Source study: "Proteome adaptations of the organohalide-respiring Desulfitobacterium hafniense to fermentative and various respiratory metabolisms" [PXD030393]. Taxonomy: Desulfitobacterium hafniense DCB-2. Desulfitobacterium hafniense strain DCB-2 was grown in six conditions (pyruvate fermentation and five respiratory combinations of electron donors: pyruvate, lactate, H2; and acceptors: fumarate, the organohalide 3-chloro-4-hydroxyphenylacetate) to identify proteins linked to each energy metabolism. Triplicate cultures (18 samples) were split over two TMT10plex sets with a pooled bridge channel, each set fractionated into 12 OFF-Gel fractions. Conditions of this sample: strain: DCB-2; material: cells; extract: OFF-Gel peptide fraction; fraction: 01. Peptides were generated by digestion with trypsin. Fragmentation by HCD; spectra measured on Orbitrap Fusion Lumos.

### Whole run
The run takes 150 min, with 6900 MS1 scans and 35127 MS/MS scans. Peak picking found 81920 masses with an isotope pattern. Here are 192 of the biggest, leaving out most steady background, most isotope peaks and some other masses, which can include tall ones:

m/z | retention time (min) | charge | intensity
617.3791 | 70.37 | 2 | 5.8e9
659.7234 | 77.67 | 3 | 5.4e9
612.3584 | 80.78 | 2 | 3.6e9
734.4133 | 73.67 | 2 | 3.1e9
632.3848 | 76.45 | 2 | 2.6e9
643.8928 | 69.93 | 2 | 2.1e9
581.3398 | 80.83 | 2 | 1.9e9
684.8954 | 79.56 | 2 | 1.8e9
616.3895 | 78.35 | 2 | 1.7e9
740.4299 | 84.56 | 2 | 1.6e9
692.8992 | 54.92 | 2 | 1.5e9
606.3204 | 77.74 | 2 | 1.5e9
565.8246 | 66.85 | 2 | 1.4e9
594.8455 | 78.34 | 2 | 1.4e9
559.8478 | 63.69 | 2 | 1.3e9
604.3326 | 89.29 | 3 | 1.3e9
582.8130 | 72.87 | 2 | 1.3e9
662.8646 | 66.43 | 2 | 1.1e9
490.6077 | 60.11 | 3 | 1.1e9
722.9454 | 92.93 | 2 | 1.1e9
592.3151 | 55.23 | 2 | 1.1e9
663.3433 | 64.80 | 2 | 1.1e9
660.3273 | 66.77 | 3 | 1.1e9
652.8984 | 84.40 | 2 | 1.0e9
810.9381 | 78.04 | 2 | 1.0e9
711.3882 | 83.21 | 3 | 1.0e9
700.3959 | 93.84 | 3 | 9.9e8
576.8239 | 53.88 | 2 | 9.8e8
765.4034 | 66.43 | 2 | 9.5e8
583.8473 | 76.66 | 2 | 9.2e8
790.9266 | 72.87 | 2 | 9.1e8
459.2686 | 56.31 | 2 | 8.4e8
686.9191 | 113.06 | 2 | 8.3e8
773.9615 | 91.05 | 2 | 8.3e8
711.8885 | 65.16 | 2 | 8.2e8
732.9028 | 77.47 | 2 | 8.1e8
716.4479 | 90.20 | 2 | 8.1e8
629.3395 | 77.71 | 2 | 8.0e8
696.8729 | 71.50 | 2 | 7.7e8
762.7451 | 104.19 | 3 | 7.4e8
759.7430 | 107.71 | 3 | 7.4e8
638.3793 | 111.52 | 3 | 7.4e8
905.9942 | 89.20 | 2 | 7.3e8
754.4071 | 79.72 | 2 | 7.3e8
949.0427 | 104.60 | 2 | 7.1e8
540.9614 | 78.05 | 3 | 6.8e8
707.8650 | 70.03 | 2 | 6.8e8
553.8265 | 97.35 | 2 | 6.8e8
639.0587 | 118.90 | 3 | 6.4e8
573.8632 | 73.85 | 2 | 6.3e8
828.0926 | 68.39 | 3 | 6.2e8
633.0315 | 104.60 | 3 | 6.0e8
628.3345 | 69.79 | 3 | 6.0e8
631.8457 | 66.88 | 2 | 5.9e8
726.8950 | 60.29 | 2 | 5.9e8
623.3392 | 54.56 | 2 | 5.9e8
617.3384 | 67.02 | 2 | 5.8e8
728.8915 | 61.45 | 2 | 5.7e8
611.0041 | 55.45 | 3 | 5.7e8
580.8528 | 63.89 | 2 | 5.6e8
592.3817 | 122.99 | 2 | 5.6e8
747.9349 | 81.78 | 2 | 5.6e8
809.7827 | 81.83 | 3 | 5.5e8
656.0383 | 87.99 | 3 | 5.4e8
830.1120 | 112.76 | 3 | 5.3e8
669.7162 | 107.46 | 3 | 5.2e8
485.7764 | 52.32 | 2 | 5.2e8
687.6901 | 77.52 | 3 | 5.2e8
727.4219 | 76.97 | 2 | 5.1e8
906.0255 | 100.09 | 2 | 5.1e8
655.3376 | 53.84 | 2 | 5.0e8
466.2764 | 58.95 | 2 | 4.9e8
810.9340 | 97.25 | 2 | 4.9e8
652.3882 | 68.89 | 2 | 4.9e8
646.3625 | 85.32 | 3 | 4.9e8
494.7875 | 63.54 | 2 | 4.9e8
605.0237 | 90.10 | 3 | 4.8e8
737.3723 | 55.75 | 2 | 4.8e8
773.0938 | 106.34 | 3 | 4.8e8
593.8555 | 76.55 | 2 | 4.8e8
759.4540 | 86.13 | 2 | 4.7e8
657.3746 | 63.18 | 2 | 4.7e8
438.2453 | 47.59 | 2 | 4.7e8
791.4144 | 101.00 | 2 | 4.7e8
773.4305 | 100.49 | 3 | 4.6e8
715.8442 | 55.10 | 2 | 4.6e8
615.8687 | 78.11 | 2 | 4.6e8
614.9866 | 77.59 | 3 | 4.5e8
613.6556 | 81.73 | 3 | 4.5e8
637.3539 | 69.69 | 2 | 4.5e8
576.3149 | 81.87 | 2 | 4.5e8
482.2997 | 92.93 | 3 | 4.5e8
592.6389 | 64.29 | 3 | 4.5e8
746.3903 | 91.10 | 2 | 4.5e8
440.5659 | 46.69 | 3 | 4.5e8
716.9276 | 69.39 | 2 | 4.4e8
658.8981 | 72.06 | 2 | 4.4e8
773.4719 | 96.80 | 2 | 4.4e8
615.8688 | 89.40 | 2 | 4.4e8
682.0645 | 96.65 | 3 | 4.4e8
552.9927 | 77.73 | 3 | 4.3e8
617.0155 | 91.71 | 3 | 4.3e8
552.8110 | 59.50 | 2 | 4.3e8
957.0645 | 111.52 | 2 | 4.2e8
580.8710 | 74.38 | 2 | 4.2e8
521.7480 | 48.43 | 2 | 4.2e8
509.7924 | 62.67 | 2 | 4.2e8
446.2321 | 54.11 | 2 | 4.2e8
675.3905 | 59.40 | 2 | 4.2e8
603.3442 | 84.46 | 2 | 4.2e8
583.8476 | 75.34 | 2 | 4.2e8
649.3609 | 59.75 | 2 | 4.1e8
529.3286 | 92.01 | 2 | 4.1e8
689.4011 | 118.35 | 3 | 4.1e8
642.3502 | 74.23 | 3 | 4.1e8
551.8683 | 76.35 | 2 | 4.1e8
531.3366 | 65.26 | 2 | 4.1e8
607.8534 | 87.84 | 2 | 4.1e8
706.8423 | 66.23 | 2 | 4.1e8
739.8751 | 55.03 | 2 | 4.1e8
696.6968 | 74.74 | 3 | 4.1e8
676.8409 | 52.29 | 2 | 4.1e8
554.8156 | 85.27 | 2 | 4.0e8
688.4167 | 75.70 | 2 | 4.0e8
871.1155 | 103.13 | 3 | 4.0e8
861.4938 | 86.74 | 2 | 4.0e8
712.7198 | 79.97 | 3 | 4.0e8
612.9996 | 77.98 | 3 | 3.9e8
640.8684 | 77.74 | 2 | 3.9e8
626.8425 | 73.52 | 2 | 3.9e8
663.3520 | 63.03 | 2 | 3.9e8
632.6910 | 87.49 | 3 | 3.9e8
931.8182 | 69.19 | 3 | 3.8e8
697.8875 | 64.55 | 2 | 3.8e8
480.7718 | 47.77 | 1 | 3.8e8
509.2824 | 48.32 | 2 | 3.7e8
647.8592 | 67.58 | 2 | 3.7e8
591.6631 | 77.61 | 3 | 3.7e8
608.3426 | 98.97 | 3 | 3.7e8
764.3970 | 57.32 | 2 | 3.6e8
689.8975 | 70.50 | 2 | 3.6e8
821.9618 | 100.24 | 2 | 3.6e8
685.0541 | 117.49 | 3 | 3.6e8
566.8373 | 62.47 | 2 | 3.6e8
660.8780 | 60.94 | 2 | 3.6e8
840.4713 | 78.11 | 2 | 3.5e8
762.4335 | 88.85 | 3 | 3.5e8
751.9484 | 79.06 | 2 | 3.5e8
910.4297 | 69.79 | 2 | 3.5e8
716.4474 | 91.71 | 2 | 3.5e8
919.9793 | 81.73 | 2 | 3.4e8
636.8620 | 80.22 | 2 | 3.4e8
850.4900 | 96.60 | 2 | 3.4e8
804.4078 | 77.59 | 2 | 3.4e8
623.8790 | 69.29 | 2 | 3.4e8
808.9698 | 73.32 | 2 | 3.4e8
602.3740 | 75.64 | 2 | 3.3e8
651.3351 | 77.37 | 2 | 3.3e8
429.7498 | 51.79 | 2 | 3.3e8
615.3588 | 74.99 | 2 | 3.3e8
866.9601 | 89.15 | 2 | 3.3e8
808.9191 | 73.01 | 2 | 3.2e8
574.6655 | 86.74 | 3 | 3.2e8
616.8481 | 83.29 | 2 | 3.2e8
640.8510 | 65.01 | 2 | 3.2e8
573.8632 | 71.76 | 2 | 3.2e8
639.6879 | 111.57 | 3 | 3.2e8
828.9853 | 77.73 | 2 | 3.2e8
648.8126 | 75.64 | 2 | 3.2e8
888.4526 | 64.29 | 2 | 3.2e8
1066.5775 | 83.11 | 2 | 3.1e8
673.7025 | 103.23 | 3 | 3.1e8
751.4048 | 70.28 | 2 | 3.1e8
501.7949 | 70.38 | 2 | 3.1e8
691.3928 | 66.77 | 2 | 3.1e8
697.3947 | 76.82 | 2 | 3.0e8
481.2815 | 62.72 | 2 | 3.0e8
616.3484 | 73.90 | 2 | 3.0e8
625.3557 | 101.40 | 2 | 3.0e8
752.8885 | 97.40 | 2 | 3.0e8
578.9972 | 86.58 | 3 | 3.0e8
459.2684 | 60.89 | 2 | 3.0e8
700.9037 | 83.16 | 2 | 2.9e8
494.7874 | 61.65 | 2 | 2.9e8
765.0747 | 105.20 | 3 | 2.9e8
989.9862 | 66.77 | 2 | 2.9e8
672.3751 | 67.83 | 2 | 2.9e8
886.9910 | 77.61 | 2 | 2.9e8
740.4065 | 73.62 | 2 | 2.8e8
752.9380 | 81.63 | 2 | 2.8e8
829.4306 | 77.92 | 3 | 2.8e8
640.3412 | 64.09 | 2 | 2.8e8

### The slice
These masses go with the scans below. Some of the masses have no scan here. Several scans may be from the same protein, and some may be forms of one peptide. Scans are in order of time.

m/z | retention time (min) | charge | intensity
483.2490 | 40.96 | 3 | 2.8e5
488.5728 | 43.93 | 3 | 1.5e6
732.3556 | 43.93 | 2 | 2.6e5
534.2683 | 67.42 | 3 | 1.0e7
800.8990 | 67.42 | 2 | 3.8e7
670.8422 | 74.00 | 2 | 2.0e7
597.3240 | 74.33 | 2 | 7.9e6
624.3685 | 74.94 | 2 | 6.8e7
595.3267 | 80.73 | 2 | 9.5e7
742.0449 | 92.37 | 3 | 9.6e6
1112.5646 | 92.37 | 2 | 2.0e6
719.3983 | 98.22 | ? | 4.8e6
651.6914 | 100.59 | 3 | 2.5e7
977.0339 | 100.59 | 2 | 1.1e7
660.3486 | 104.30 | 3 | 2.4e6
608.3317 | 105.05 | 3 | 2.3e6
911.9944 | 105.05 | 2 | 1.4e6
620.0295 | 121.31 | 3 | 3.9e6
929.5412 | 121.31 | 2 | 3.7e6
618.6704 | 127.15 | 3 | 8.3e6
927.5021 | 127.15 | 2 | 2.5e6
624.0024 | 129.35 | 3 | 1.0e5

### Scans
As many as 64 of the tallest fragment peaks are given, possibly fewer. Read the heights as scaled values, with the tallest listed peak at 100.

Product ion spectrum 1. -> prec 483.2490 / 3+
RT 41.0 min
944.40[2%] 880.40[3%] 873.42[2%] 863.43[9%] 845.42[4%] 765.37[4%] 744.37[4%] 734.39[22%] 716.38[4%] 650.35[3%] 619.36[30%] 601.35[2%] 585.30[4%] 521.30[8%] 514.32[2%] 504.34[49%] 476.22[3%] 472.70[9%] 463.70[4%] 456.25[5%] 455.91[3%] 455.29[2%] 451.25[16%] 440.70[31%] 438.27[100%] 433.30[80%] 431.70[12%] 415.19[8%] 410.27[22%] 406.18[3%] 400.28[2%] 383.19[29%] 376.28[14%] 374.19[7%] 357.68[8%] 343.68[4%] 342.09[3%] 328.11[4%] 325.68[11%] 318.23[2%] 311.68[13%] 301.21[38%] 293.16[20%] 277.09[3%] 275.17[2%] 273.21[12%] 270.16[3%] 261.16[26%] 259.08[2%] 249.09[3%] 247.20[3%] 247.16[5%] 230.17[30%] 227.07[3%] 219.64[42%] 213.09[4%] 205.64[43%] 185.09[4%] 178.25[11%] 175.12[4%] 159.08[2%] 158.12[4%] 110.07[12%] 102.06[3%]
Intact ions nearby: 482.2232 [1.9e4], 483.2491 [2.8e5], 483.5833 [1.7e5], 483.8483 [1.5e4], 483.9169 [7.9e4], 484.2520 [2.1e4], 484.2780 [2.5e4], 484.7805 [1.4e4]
Best match: (+229.16)-AHM(+15.99)EDDAGK(+229.16) - high
Fragment ions: b2+ (438.27); y2+ (433.30); y3+ (504.34); b2++ (219.64); b1+ (301.21); y4+ (619.36); cleaved tag (230.17); a2+ (410.27); y5+ (734.39); b3++ (293.16); y1+ (376.28); a1+ (273.21); imm(H) (110.07); b6++ (472.70); y6+ (863.43); b5++ (415.19); b3-CH4SO+ (521.30); b4++ (357.68); b6-H2O++ (463.70); y6-H2O+ (845.42); b5-CH4SO+ (765.37); b3+ (585.30); y5-H2O+ (716.38); b6-CH4SO+ (880.40); imm(E) (102.06); b4-CH4SO+ (650.35); int. M(+15.99)E-CO (249.09); b5-H2O++ (406.18); int. M(+15.99)E (277.09); int. M(+15.99)E-H2O (259.08); b6+ (944.40); y4-H2O+ (601.35)

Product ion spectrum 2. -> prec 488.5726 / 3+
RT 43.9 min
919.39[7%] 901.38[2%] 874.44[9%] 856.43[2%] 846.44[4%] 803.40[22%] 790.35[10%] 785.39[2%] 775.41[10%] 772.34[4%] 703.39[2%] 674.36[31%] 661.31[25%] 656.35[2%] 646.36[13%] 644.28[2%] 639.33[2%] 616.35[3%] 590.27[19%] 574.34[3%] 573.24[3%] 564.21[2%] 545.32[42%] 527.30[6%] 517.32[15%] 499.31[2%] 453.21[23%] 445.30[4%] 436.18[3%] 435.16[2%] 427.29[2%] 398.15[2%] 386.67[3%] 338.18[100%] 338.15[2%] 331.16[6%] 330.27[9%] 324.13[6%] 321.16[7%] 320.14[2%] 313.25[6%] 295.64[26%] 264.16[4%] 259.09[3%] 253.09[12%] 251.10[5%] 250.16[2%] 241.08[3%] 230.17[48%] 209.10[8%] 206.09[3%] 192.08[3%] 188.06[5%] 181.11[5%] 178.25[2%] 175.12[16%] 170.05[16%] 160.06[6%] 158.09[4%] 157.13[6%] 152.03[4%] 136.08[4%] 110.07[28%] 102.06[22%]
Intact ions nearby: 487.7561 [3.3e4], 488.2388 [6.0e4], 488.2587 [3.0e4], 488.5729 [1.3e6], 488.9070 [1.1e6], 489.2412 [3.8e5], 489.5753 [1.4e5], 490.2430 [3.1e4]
Best match: (+229.16)-SK(+100.02)EEAHDYR - fairly high
Fragment ions: y2+ (338.18); cleaved tag (230.17); b2+ (545.32); b3+ (674.36); imm(H) (110.07); y4++ (295.64); y5+ (661.31); y3+ (453.21); imm(E) (102.06); b4+ (803.40); y4+ (590.27); y1+ (175.12); a2+ (517.32); a3+ (646.36); int. HD (253.09); a4+ (775.41); y6+ (790.35); b5+ (874.44); int. AH (209.10); y7+ (919.39); y2-NH3+ (321.16); y5++ (331.16); b2-H2O+ (527.30); int. AHD (324.13); int. AH-CO (181.11); b2-H2O++ (264.16); y6-H2O+ (772.34); a5+ (846.44); y1-NH3+ (158.09); imm(Y) (136.08); int. EE-H2O (241.08); y6-H2O++ (386.67); y4-NH3+ (573.24); int. EE (259.09); y3-NH3+ (436.18); y7-H2O+ (901.38); b3-H2O+ (656.35); y5-NH3+ (644.28); int. EAH-H2O (320.14); b4-H2O+ (785.39); int. EAH (338.15); b5-H2O+ (856.43)

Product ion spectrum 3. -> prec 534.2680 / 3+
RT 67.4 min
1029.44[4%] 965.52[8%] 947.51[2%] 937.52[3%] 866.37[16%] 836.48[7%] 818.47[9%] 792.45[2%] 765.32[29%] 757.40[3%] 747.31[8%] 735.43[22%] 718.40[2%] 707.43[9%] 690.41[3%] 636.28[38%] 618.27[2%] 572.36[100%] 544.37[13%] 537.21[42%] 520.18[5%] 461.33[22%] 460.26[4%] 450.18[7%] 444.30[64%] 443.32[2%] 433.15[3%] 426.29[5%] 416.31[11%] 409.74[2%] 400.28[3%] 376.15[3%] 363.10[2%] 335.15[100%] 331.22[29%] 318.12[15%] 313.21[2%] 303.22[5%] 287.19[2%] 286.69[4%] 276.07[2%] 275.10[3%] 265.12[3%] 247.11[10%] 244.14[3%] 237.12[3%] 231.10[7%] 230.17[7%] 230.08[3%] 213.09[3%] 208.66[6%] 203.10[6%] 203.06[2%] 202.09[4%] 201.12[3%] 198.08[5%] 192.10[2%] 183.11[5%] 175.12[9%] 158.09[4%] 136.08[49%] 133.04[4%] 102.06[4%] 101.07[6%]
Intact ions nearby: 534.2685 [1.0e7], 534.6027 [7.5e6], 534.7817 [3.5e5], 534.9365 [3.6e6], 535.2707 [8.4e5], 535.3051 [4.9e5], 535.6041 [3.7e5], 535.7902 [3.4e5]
Best match: (+229.16)-TIQYTEVSDC(+57.02)R - high
Fragment ions: y2+ (335.15); b3+ (572.36); b2+ (444.30); imm(Y) (136.08); y4+ (537.21); y5+ (636.28); b1+ (331.22); y6+ (765.32); b4+ (735.43); y7+ (866.37); y2-NH3+ (318.12); a3+ (544.37); a2+ (416.31); int. YT-H2O (247.11); a4+ (707.43); b5-H2O+ (818.47); y1+ (175.12); y6-H2O+ (747.31); b6+ (965.52); int. TE (231.10); y3+ (450.18); b5+ (836.48); cleaved tag (230.17); int. TE-CO (203.10); imm(Q) (101.07); y4-NH3+ (520.18); b2-H2O+ (426.29); a1+ (303.22); y8+ (1029.44); imm(E) (102.06); y1-NH3+ (158.09); imm(C(cam)) (133.04); y3-NH3+ (433.15); int. TE-H2O (213.09); int. YT-CO (237.12); a6+ (937.52); int. YT (265.12); int. DC(+57.02) (276.07); b6-H2O+ (947.51); int. SDC(+57.02) (363.10); b4-NH3+ (718.40); y5-H2O+ (618.27)

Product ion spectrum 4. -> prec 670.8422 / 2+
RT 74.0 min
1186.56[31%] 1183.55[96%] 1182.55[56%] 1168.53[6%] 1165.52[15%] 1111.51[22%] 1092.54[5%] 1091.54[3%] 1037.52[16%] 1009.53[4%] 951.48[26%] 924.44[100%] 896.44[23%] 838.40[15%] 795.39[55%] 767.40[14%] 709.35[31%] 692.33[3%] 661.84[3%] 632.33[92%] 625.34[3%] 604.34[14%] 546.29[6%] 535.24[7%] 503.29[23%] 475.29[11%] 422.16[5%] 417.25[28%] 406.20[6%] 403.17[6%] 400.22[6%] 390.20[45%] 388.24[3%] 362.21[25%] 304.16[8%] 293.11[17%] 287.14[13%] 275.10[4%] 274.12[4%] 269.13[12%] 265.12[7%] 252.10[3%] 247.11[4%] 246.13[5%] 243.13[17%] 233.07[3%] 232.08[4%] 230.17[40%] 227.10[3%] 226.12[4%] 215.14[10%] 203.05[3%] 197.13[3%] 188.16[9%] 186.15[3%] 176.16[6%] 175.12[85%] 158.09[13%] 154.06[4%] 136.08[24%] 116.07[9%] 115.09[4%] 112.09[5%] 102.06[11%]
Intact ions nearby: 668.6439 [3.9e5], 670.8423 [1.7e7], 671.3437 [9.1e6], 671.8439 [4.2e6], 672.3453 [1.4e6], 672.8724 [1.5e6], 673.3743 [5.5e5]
Best match: (+229.16)-C(+57.02)LEYEIER - high
Fragment ions: b5+ (924.44); b3+ (632.33); y1+ (175.12); b4+ (795.39); b1+ (390.20); cleaved tag (230.17); y5+ (709.35); y3+ (417.25); y7+ (951.48); a1+ (362.21); imm(Y) (136.08); b2+ (503.29); a5+ (896.44); int. LE (243.13); int. EY (293.11); b6+ (1037.52); y6+ (838.40); a3+ (604.34); a4+ (767.40); y2-NH3+ (287.14); y1-NH3+ (158.09); imm(E) (102.06); a2+ (475.29); int. LE-CO (215.14); y2+ (304.16); int. EY-CO (265.12); int. LEYE (535.24); int. LEY (406.20); y3-NH3+ (400.22); y4+ (546.29); int. EYE (422.16); imm(R-NH3) (112.09); a6+ (1009.53); int. EY-H2O (275.10); y5-NH3+ (692.33); parent-H2O++ (661.84)

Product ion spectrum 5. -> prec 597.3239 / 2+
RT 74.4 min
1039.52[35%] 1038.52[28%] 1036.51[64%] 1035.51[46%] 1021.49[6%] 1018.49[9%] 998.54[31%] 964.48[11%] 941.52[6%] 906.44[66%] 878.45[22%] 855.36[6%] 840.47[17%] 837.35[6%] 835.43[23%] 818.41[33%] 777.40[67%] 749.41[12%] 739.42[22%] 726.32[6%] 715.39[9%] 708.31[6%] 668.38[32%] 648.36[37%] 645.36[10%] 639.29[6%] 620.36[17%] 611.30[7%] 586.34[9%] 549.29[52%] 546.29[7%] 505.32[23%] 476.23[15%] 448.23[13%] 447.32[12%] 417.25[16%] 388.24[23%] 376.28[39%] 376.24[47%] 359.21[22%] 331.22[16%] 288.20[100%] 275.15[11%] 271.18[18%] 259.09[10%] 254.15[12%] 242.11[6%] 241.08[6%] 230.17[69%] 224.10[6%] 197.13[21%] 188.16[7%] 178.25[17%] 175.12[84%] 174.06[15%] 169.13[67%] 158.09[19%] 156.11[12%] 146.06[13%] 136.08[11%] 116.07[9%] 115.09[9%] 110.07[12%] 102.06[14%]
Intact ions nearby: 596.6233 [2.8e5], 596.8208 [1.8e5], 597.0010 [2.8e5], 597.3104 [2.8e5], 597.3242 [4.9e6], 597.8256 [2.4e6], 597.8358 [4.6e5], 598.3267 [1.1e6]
Best match: (+229.16)-EW(+3.99)VEEIR - fairly high
Fragment ions: y2+ (288.20); y1+ (175.12); cleaved tag (230.17); b4+ (777.40); b5+ (906.44); b2+ (549.29); b3+ (648.36); y6-NH3+ (818.41); y6+ (835.43); a5+ (878.45); b1+ (359.21); y1-NH3+ (158.09); y2-NH3+ (271.18); a3+ (620.36); y3+ (417.25); a1+ (331.22); imm(E) (102.06); a4+ (749.41); y5+ (645.36); y4+ (546.29)

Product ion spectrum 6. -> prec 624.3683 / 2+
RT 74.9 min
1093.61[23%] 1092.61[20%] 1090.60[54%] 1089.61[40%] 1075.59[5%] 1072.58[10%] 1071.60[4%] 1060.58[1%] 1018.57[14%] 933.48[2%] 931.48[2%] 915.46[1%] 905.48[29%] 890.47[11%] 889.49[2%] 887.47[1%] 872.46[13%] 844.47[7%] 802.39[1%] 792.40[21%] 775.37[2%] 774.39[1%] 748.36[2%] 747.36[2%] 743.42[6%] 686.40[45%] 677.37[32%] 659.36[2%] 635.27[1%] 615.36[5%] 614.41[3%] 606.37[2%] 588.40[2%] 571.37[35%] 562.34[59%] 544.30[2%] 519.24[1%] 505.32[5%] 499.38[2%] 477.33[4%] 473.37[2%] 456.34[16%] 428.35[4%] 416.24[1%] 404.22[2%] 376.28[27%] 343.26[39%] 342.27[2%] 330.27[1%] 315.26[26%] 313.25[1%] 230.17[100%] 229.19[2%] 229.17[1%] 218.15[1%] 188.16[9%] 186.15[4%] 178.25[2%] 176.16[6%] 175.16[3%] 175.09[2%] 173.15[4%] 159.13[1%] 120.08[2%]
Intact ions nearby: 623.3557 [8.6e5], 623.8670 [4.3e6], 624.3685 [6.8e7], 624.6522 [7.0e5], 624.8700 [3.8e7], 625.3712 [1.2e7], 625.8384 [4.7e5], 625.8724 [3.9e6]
Best match: (+229.16)-LLDDGEK(+229.16) - high
Fragment ions: cleaved tag (230.17); y3+ (562.34); b4+ (686.40); b1+ (343.26); b3+ (571.37); y4+ (677.37); y6+ (905.48); y1+ (376.28); a1+ (315.26); y5+ (792.40); b2+ (456.34); b6+ (872.46); a6+ (844.47); b5+ (743.42); y2+ (505.32); parent-H2O++ (615.36); a2+ (428.35); y4-H2O+ (659.36); y5-NH3+ (775.37); y5-H2O+ (774.39); y6-H2O+ (887.47)

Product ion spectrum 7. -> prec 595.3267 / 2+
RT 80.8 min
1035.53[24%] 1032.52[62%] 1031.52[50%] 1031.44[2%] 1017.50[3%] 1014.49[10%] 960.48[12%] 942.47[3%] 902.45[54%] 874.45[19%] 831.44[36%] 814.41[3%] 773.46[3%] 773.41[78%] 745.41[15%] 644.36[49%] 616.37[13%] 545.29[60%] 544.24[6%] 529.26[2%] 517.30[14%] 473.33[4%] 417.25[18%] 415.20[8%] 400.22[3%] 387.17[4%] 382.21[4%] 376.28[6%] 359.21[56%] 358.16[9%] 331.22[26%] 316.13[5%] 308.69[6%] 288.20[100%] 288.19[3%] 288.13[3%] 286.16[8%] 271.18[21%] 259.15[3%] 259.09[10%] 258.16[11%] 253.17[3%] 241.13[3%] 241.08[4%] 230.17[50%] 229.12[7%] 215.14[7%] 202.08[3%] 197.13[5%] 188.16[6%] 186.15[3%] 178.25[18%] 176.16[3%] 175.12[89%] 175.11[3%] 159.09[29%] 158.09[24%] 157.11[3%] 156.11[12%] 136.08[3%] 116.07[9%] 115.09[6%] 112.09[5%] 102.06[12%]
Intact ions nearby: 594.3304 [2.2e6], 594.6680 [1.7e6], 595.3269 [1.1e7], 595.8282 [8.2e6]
Relative to scan 5, this peptide measures about 3.99 Da lighter. Recurring here: that scan's b1+, y1+, y2+ and y3+. Moved by the same mass: that scan's b2+ to 545.29, b3+ to 644.36, b4+ to 773.41, b5+ to 902.45, y6+ to 831.44.
Best match: (+229.16)-EWVEEIR - high
Fragment ions: y2+ (288.20); y1+ (175.12); b4+ (773.41); b2+ (545.29); b1+ (359.21); b5+ (902.45); cleaved tag (230.17); b3+ (644.36); y6+ (831.44); imm(W) (159.09); a1+ (331.22); y1-NH3+ (158.09); y2-NH3+ (271.18); a5+ (874.45); y3+ (417.25); a4+ (745.41); a2+ (517.30); a3+ (616.37); imm(E) (102.06); int. WV-CO (258.16); int. EE (259.09); int. VEE (358.16); int. WV (286.16); int. WVE (415.20); int. VE (229.12); int. WVEE (544.24); imm(R-NH3) (112.09); int. EE-H2O (241.08); y3-NH3+ (400.22); y6-NH3+ (814.41); y1-H2O+ (157.11); y4-NH3+ (529.26)

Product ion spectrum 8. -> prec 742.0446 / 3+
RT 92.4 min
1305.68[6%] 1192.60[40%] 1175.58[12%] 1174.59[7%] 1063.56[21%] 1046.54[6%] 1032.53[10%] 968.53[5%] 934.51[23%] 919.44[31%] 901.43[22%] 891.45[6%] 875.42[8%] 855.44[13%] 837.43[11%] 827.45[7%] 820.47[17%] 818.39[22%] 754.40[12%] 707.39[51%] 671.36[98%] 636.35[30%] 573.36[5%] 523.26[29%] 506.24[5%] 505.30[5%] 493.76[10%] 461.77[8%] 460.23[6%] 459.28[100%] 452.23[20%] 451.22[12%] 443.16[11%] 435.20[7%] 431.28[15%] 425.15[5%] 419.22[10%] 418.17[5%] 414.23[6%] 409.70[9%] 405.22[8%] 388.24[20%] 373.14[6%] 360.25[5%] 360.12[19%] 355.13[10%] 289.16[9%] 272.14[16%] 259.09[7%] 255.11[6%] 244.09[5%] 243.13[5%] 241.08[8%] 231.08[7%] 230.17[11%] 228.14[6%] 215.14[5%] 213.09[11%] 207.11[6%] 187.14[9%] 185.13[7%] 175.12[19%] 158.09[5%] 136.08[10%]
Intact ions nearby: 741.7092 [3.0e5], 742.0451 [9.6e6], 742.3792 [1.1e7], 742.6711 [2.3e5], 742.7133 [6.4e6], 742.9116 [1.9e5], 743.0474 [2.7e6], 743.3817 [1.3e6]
Best match: (+229.16)-GTAPDM(+15.99)TIEENLALAYNR - high
Fragment ions: b3+ (459.28); b5+ (671.36); y6+ (707.39); y10+ (1192.60); b7+ (919.44); y5+ (636.35); y4+ (523.26); y8+ (934.51); b7-H2O+ (901.43); b6+ (818.39); y9+ (1063.56); y3+ (452.23); b2+ (388.24); y1+ (175.12); int. PDM(+15.99) (360.12); y7+ (820.47); y2-NH3+ (272.14); a3+ (431.28); b7-CH4SO+ (855.44); y10-NH3+ (1175.58); b6-CH4SO+ (754.40); int. PD (213.09); cleaved tag (230.17); b8+ (1032.53); imm(Y) (136.08); int. EEN-H2O (355.13); y2+ (289.16); int. TI-CO (187.14); int. EE-H2O (241.08); int. LA (185.13); y10-H2O+ (1174.59); y3-NH3+ (435.20); int. EE (259.09); a7+ (891.45); int. EEN (373.14); y9-NH3+ (1046.54); int. NL (228.14); y11+ (1305.68); y4-NH3+ (506.24); int. TI (215.14); b8-CH4SO+ (968.53); int. EN (244.09); int. IE (243.13); y1-NH3+ (158.09); a2+ (360.25)

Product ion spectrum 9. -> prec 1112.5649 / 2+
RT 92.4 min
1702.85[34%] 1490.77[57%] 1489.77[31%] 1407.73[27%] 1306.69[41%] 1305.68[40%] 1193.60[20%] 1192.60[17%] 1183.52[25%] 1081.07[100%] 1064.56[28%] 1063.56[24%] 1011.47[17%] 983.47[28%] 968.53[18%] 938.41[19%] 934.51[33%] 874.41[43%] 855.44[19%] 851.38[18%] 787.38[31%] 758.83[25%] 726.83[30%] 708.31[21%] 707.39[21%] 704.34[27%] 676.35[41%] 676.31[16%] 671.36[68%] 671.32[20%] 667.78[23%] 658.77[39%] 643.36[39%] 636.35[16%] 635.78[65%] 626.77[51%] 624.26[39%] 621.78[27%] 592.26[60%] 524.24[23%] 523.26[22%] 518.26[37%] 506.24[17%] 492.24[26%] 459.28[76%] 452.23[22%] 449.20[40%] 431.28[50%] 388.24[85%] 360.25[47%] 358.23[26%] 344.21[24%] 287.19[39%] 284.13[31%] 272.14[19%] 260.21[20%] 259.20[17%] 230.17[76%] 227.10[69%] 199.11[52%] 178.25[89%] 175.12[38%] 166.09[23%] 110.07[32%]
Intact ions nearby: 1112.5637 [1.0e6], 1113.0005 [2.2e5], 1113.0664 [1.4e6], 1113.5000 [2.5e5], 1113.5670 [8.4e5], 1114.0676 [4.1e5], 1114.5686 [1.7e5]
The same neutral mass as scan 8, in a different charge state and at about the same time. Shared peaks include scan 8's y3+, y4+, y5+, y6+, y8+, y9+, y10+ and y11+.
Best match: (+229.16)-GTAPDM(+15.99)TIEENLALAYNR - high
Fragment ions: b2+ (388.24); cleaved tag (230.17); b3+ (459.28); b5+ (671.36); a3+ (431.28); a2+ (360.25); y11+ 13C (1306.69); y11+ (1305.68); a5+ (643.36); b1+ (287.19); y1+ (175.12); y8+ (934.51); int. APD (284.13); y13-CH4SO+ (1489.77); y9+ 13C (1064.56); y9+ (1063.56); y3+ (452.23); y4+ (523.26); y6+ (707.39); y10+ 13C (1193.60); y2-NH3+ (272.14); b7-CH4SO+ (855.44); b8-CH4SO+ (968.53); y10+ (1192.60); a1+ (259.20); y4-NH3+ (506.24); y5+ (636.35)

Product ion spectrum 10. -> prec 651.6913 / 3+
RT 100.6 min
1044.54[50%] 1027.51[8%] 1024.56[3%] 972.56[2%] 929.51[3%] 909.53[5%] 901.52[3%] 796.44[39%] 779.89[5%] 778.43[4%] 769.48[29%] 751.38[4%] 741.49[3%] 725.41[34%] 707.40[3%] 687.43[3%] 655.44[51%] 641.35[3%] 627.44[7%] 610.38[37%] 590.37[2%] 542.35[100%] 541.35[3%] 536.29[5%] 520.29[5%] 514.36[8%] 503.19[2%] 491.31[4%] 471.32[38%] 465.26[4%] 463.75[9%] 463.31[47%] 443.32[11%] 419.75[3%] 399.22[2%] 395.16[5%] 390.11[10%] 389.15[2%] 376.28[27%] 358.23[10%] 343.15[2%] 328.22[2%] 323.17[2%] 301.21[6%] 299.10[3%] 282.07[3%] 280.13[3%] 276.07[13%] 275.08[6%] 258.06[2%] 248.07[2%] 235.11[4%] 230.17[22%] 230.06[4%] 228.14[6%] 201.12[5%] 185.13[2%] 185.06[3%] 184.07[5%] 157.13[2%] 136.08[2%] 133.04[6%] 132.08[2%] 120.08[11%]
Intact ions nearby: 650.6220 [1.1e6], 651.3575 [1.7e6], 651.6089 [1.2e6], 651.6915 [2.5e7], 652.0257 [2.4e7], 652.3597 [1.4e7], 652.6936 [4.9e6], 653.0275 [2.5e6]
Best match: (+229.16)-AGLALNC(+57.02)DIADFSK(+229.16) - high
Fragment ions: b4+ (542.35); b5+ (655.44); b8+ (1044.54); y2+ (463.31); y5+ (796.44); b3+ (471.32); y3+ (610.38); y4+ (725.41); b6+ (769.48); y1+ (376.28); cleaved tag (230.17); int. C(+57.02)D (276.07); a3+ (443.32); imm(F) (120.08); int. NC(+57.02)D (390.11); b2+ (358.23); a4+ (514.36); b8-NH3+ (1027.51); a5+ (627.44); int. NC(+57.02) (275.08); int. LN (228.14); imm(C(cam)) (133.04); b1+ (301.21); y6+ (909.53); y5-H2O+ (778.43); int. FS (235.11); a6+ (741.49); b7+ (929.51); y7+ (1024.56); a7+ (901.52); y4-H2O+ (707.40); int. LA-CO (157.13); int. LNC(+57.02)D (503.19); int. C(+57.02)D-CO (248.07); int. C(+57.02)DI (389.15); int. LA (185.13)

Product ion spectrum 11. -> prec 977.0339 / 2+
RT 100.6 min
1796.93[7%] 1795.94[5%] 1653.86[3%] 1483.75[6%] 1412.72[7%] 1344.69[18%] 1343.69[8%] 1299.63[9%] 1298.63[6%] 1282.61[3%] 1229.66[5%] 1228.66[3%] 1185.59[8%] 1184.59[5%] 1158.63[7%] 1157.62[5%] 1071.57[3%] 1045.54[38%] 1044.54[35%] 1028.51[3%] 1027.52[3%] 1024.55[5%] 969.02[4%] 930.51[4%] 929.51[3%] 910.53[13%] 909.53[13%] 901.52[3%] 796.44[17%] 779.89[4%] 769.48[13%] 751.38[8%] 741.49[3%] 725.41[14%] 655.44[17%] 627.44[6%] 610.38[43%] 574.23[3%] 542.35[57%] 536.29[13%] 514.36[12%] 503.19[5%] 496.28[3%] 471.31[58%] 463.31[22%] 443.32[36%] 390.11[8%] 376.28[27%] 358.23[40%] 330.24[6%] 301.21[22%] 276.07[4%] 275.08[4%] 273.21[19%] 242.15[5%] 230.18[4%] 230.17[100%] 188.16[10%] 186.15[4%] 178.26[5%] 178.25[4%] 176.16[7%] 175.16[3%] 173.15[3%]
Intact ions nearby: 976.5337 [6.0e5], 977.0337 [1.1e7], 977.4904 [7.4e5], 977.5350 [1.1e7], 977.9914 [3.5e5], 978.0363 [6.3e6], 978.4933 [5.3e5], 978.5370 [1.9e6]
Same neutral mass as scan 10, in a different charge state and at about the same time. Recurring here: that scan's b8+, y1+, y2+, y3+, y4+, y5+, y6+ and y7+.
Best match: (+229.16)-AGLALNC(+57.02)DIADFSK(+229.16) - high
Fragment ions: cleaved tag (230.17); b3+ (471.31); b4+ (542.35); y3+ (610.38); b2+ (358.23); b8+ 13C (1045.54); a3+ (443.32); b8+ (1044.54); y1+ (376.28); b1+ (301.21); y2+ (463.31); a1+ (273.21); b5+ (655.44); y5+ (796.44); y4+ (725.41); b6+ (769.48); y6+ 13C (910.53); y6+ (909.53); a4+ (514.36); y9+ 13C (1299.63); b11+ (1343.69); int. NC(+57.02)D (390.11); b9+ 13C (1158.63); a2+ (330.24); y9+ (1298.63); a5+ (627.44); y7+ (1024.55); b9+ (1157.62); int. GLA (242.15); y8+ (1184.59); int. LNC(+57.02)D (503.19); int. NC(+57.02) (275.08); int. C(+57.02)D (276.07); b7+ 13C (930.51); b7+ (929.51); a7+ (901.52); b8-NH3+ 13C (1028.51); b8-NH3+ (1027.52); a6+ (741.49); b10+ (1228.66)

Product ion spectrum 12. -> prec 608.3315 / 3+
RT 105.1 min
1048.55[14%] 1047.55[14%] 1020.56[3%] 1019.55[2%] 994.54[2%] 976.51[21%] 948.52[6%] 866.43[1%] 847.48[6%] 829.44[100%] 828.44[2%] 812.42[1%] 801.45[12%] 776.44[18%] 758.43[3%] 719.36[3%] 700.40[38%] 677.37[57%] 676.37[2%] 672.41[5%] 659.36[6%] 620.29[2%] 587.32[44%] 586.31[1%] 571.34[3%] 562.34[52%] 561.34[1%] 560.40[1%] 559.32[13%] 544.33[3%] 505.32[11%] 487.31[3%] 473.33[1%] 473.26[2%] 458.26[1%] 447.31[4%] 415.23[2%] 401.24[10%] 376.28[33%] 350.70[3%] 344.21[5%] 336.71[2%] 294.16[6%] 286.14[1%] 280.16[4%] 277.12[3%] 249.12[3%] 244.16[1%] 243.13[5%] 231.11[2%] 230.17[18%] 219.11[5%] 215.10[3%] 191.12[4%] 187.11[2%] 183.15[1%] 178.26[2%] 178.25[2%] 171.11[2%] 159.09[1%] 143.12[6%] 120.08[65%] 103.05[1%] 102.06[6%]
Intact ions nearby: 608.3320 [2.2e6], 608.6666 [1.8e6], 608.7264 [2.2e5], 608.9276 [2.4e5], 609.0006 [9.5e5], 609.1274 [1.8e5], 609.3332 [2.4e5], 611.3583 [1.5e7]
Best match: (+229.16)-NGWLEFAVDGEK(+229.16) - high
Fragment ions: b5+ (829.44); imm(F) (120.08); y4+ (677.37); y3+ (562.34); b3+ (587.32); b4+ (700.40); y1+ (376.28); b6+ (976.51); cleaved tag (230.17); y5+ (776.44); b7+ 13C (1048.55); b7+ (1047.55); a3+ (559.32); a5+ (801.45); y2+ (505.32); b2+ (401.24); y4-H2O+ (659.36); a6+ (948.52); y6+ (847.48); int. AV-CO (143.12); imm(E) (102.06); a4+ (672.41); int. LE (243.13); b1+ (344.21); int. FA (219.11); int. FA-CO (191.12); y5-H2O+ (758.43); int. EF-CO (249.12); int. VD (215.10); a7+ 13C (1020.56); y2-H2O+ (487.31); int. EF (277.12); y3-H2O+ (544.33); int. AV (171.11); a7+ (1019.55); int. VD-CO (187.11); y7+ (994.54); imm(W) (159.09); int. AVD (286.14); b5-NH3+ (812.42); y2-H2O++ (244.16)

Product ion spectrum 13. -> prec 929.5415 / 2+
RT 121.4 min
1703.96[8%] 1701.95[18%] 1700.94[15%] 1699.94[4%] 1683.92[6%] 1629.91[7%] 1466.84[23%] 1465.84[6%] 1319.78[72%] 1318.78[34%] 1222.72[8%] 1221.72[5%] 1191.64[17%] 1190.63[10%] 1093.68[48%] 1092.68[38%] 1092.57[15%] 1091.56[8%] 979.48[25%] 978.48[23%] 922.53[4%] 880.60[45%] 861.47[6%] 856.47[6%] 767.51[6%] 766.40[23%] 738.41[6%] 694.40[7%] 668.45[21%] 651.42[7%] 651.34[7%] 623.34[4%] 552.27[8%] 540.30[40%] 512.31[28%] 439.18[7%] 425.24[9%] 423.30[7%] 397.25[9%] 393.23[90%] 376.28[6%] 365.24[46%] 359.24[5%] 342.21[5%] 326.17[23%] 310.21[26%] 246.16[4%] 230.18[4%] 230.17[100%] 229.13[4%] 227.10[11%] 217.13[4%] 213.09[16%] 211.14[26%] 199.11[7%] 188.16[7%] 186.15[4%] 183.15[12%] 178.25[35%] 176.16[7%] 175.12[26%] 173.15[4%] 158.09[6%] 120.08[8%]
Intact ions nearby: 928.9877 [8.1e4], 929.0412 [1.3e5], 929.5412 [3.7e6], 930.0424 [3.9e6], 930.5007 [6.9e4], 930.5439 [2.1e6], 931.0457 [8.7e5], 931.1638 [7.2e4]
Best match: (+229.16)-YFPEPDLVPLVIAR - high
Fragment ions: cleaved tag (230.17); b1+ (393.23); y10+ 13C (1093.68); a1+ (365.24); y8+ (880.60); b2+ (540.30); y10+ (1092.68); y12+ (1318.78); a2+ (512.31); int. PL (211.14); int. LVP (310.21); y1+ (175.12); b6+ 13C (979.48); b6+ (978.48); b4+ (766.40); int. PDL (326.17); y6+ (668.45); int. PD (213.09); int. PL-CO (183.15); int. PE (227.10); b8+ (1190.63); int. PDLV (425.24); b7+ (1091.56); imm(F) (120.08); int. PEPDL (552.27); y6-NH3+ (651.42); int. LVPL (423.30); int. PE-CO (199.11); int. PEPDLV (651.34); int. PEPD (439.18); y13+ (1465.84); y7+ (767.51); y1-NH3+ (158.09); a4+ (738.41); y3+ (359.24); y3-NH3+ (342.21); y11+ (1221.72); y2-NH3+ (229.13); y2+ (246.16)

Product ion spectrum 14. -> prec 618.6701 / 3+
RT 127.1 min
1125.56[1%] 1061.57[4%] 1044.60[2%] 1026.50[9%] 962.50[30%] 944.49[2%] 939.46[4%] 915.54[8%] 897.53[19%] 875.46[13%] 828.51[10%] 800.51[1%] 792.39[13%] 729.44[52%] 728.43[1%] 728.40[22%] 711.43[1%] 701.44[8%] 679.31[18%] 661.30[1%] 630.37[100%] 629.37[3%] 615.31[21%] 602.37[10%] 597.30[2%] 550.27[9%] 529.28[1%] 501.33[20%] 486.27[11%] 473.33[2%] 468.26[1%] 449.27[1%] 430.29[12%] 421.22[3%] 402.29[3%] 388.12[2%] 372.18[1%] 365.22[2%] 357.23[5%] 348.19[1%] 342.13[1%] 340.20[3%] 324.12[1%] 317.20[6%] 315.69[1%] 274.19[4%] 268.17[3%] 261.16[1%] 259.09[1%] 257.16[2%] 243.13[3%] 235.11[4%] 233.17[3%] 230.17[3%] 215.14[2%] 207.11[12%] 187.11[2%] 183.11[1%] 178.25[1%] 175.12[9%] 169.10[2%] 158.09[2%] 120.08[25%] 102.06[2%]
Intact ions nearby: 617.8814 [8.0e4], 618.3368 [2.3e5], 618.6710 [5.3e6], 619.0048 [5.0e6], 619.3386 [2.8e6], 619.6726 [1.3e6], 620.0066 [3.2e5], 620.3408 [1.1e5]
Best match: (+229.16)-SIAEVVSFLEEM(+15.99)VR - high
Fragment ions: b4+ (630.37); b5+ (729.44); y8-CH4SO+ (962.50); imm(F) (120.08); y6-CH4SO+ (728.40); y5-CH4SO+ (615.31); b3+ (501.33); b7-H2O+ (897.53); y5+ (679.31); y6+ (792.39); y7-CH4SO+ (875.46); int. SF-CO (207.11); b2+ (430.29); y4-CH4SO+ (486.27); a4+ (602.37); b6+ (828.51); y1+ (175.12); y4+ (550.27); y8+ (1026.50); a5+ (701.44); b7+ (915.54); b1+ (317.20); y3-CH4SO+ (357.23); y7+ (939.46); y9-CH4SO+ (1061.57); int. SF (235.11); y2+ (274.19); int. FL-CO (233.17); a2+ (402.29); y3+ (421.22); cleaved tag (230.17); int. LE (243.13); int. VS-H2O (169.10); b8-H2O+ (1044.60); int. VS (187.11); a3+ (473.33); y2-NH3+ (257.16); imm(E) (102.06); int. LE-CO (215.14); y1-NH3+ (158.09); y5-H2O+ (661.30); b5-H2O+ (711.43); int. FL (261.16); int. SFL (348.19); int. LEE (372.18); int. EE (259.09); a6+ (800.51); y9+ (1125.56)

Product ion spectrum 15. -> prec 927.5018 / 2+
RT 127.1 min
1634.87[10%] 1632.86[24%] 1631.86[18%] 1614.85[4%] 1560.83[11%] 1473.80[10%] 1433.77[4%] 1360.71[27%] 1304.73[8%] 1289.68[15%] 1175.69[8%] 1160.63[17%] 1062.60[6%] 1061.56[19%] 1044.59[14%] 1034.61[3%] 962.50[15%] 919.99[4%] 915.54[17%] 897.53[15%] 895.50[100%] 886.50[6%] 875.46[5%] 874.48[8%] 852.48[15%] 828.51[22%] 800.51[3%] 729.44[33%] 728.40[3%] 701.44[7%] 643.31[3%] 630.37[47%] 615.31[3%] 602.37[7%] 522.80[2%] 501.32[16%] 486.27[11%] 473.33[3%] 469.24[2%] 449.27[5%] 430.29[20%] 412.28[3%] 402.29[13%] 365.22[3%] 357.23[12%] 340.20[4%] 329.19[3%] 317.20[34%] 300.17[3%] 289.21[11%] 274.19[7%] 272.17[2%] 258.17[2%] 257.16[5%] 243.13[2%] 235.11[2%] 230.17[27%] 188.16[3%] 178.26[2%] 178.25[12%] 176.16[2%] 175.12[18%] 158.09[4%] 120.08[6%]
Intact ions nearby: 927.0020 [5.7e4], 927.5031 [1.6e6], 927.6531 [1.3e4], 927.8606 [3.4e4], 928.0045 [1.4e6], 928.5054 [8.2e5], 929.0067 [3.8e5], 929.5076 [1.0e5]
Same neutral mass as scan 14, in a different charge state and at about the same time. The peaks in common include scan 14's b2+, b3+, b4+, b5+, b6+, b7+, y1+ and y2+.
Best match: (+229.16)-SIAEVVSFLEEM(+15.99)VR - high
Fragment ions: parent-CH4SO++ (895.50); b4+ (630.37); b1+ (317.20); b5+ (729.44); y12-CH4SO+ (1360.71); cleaved tag (230.17); b6+ (828.51); b2+ (430.29); y9-CH4SO+ (1061.56); y1+ (175.12); b7+ (915.54); y10-CH4SO+ (1160.63); b3+ (501.32); b7-H2O+ (897.53); y11-CH4SO+ (1289.68); y8-CH4SO+ (962.50); b8-H2O+ (1044.59); a2+ (402.29); y3-CH4SO+ (357.23); a1+ (289.21); y4-CH4SO+ (486.27); y13-CH4SO+ (1473.80); b9+ (1175.69); b10+ (1304.73); a5+ (701.44); y2+ (274.19); a4+ (602.37); imm(F) (120.08); b8+ (1062.60); y7-CH4SO+ (875.46); y2-NH3+ (257.16); b11+ (1433.77); y1-NH3+ (158.09); a8+ (1034.61); a3+ (473.33); y6-CH4SO+ (728.40); a6+ (800.51); y5-CH4SO+ (615.31); b2-H2O+ (412.28); int. LE (243.13); int. SF (235.11)

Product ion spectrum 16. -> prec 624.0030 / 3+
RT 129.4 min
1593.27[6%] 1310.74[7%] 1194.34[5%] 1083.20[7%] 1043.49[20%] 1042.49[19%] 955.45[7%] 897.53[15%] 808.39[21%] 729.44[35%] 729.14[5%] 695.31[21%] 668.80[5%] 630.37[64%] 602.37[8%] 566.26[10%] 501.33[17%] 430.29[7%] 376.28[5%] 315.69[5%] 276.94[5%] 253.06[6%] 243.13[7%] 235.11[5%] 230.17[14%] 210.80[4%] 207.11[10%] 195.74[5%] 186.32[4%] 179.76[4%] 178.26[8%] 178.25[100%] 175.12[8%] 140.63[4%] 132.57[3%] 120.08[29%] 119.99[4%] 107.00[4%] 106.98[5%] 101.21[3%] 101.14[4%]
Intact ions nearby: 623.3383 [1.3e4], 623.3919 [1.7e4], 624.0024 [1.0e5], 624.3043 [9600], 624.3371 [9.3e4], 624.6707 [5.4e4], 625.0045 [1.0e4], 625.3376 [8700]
Relative to scan 15, the neutral mass is about 16.00 Da heavier. Shared peaks include scan 15's b2+, b3+, b4+, b5+ and y1+.
Best match: (+229.16)-SIAEVVSFLEEM(+31.99)VR - fairly high
Fragment ions: b4+ (630.37); b5+ (729.44); imm(F) (120.08); y6+ (808.39); y5+ (695.31); y8+ 13C (1043.49); y8+ (1042.49); b3+ (501.33); b7-H2O+ (897.53); cleaved tag (230.17); y4+ (566.26); int. SF-CO (207.11); y1+ (175.12); a4+ (602.37); int. LE (243.13); b2+ (430.29); y7+ (955.45); int. SF (235.11)

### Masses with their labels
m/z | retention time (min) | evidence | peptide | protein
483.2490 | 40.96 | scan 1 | (+229.16)-AHM(+15.99)EDDAGK(+229.16) | gatB
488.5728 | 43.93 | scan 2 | (+229.16)-SK(+100.02)EEAHDYR | gatB
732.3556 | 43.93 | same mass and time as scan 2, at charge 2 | (+229.16)-SK(+100.02)EEAHDYR | gatB
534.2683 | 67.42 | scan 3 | (+229.16)-TIQYTEVSDC(+57.02)R | gatB
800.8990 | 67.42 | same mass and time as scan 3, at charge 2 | (+229.16)-TIQYTEVSDC(+57.02)R | gatB
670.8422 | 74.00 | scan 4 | (+229.16)-C(+57.02)LEYEIER | gatB
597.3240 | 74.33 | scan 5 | (+229.16)-EW(+3.99)VEEIR | gatB
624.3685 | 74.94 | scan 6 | (+229.16)-LLDDGEK(+229.16) | gatB
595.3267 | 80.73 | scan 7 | (+229.16)-EWVEEIR | gatB
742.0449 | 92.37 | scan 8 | (+229.16)-GTAPDM(+15.99)TIEENLALAYNR | ABC transporter related (B8FR70)
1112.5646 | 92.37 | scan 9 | (+229.16)-GTAPDM(+15.99)TIEENLALAYNR | ABC transporter related (B8FR70)
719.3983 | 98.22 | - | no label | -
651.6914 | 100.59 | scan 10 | (+229.16)-AGLALNC(+57.02)DIADFSK(+229.16) | gatB
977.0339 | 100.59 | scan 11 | (+229.16)-AGLALNC(+57.02)DIADFSK(+229.16) | gatB
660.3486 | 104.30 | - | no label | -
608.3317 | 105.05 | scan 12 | (+229.16)-NGWLEFAVDGEK(+229.16) | gatB
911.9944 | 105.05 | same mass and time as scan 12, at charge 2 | (+229.16)-NGWLEFAVDGEK(+229.16) | gatB
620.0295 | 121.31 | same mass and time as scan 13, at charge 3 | (+229.16)-YFPEPDLVPLVIAR | gatB
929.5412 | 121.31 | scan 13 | (+229.16)-YFPEPDLVPLVIAR | gatB
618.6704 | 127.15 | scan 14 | (+229.16)-SIAEVVSFLEEM(+15.99)VR | gatB
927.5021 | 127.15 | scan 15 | (+229.16)-SIAEVVSFLEEM(+15.99)VR | gatB
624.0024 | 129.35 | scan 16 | (+229.16)-SIAEVVSFLEEM(+31.99)VR | gatB

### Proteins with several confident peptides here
- Scans 1, 2, 3, 4, 5, 6, 7, 10, 11, 12, 13, 14, 15 and 16: 10 peptides of Aspartyl/glutamyl-tRNA(Asn/Gln) amidotransferase subunit B (gatB, B8FP47). These scans cover residues 66-79, 106-117, 125-133, 169-193, 233-240, 244-250 and 270-299 of its 484 residues.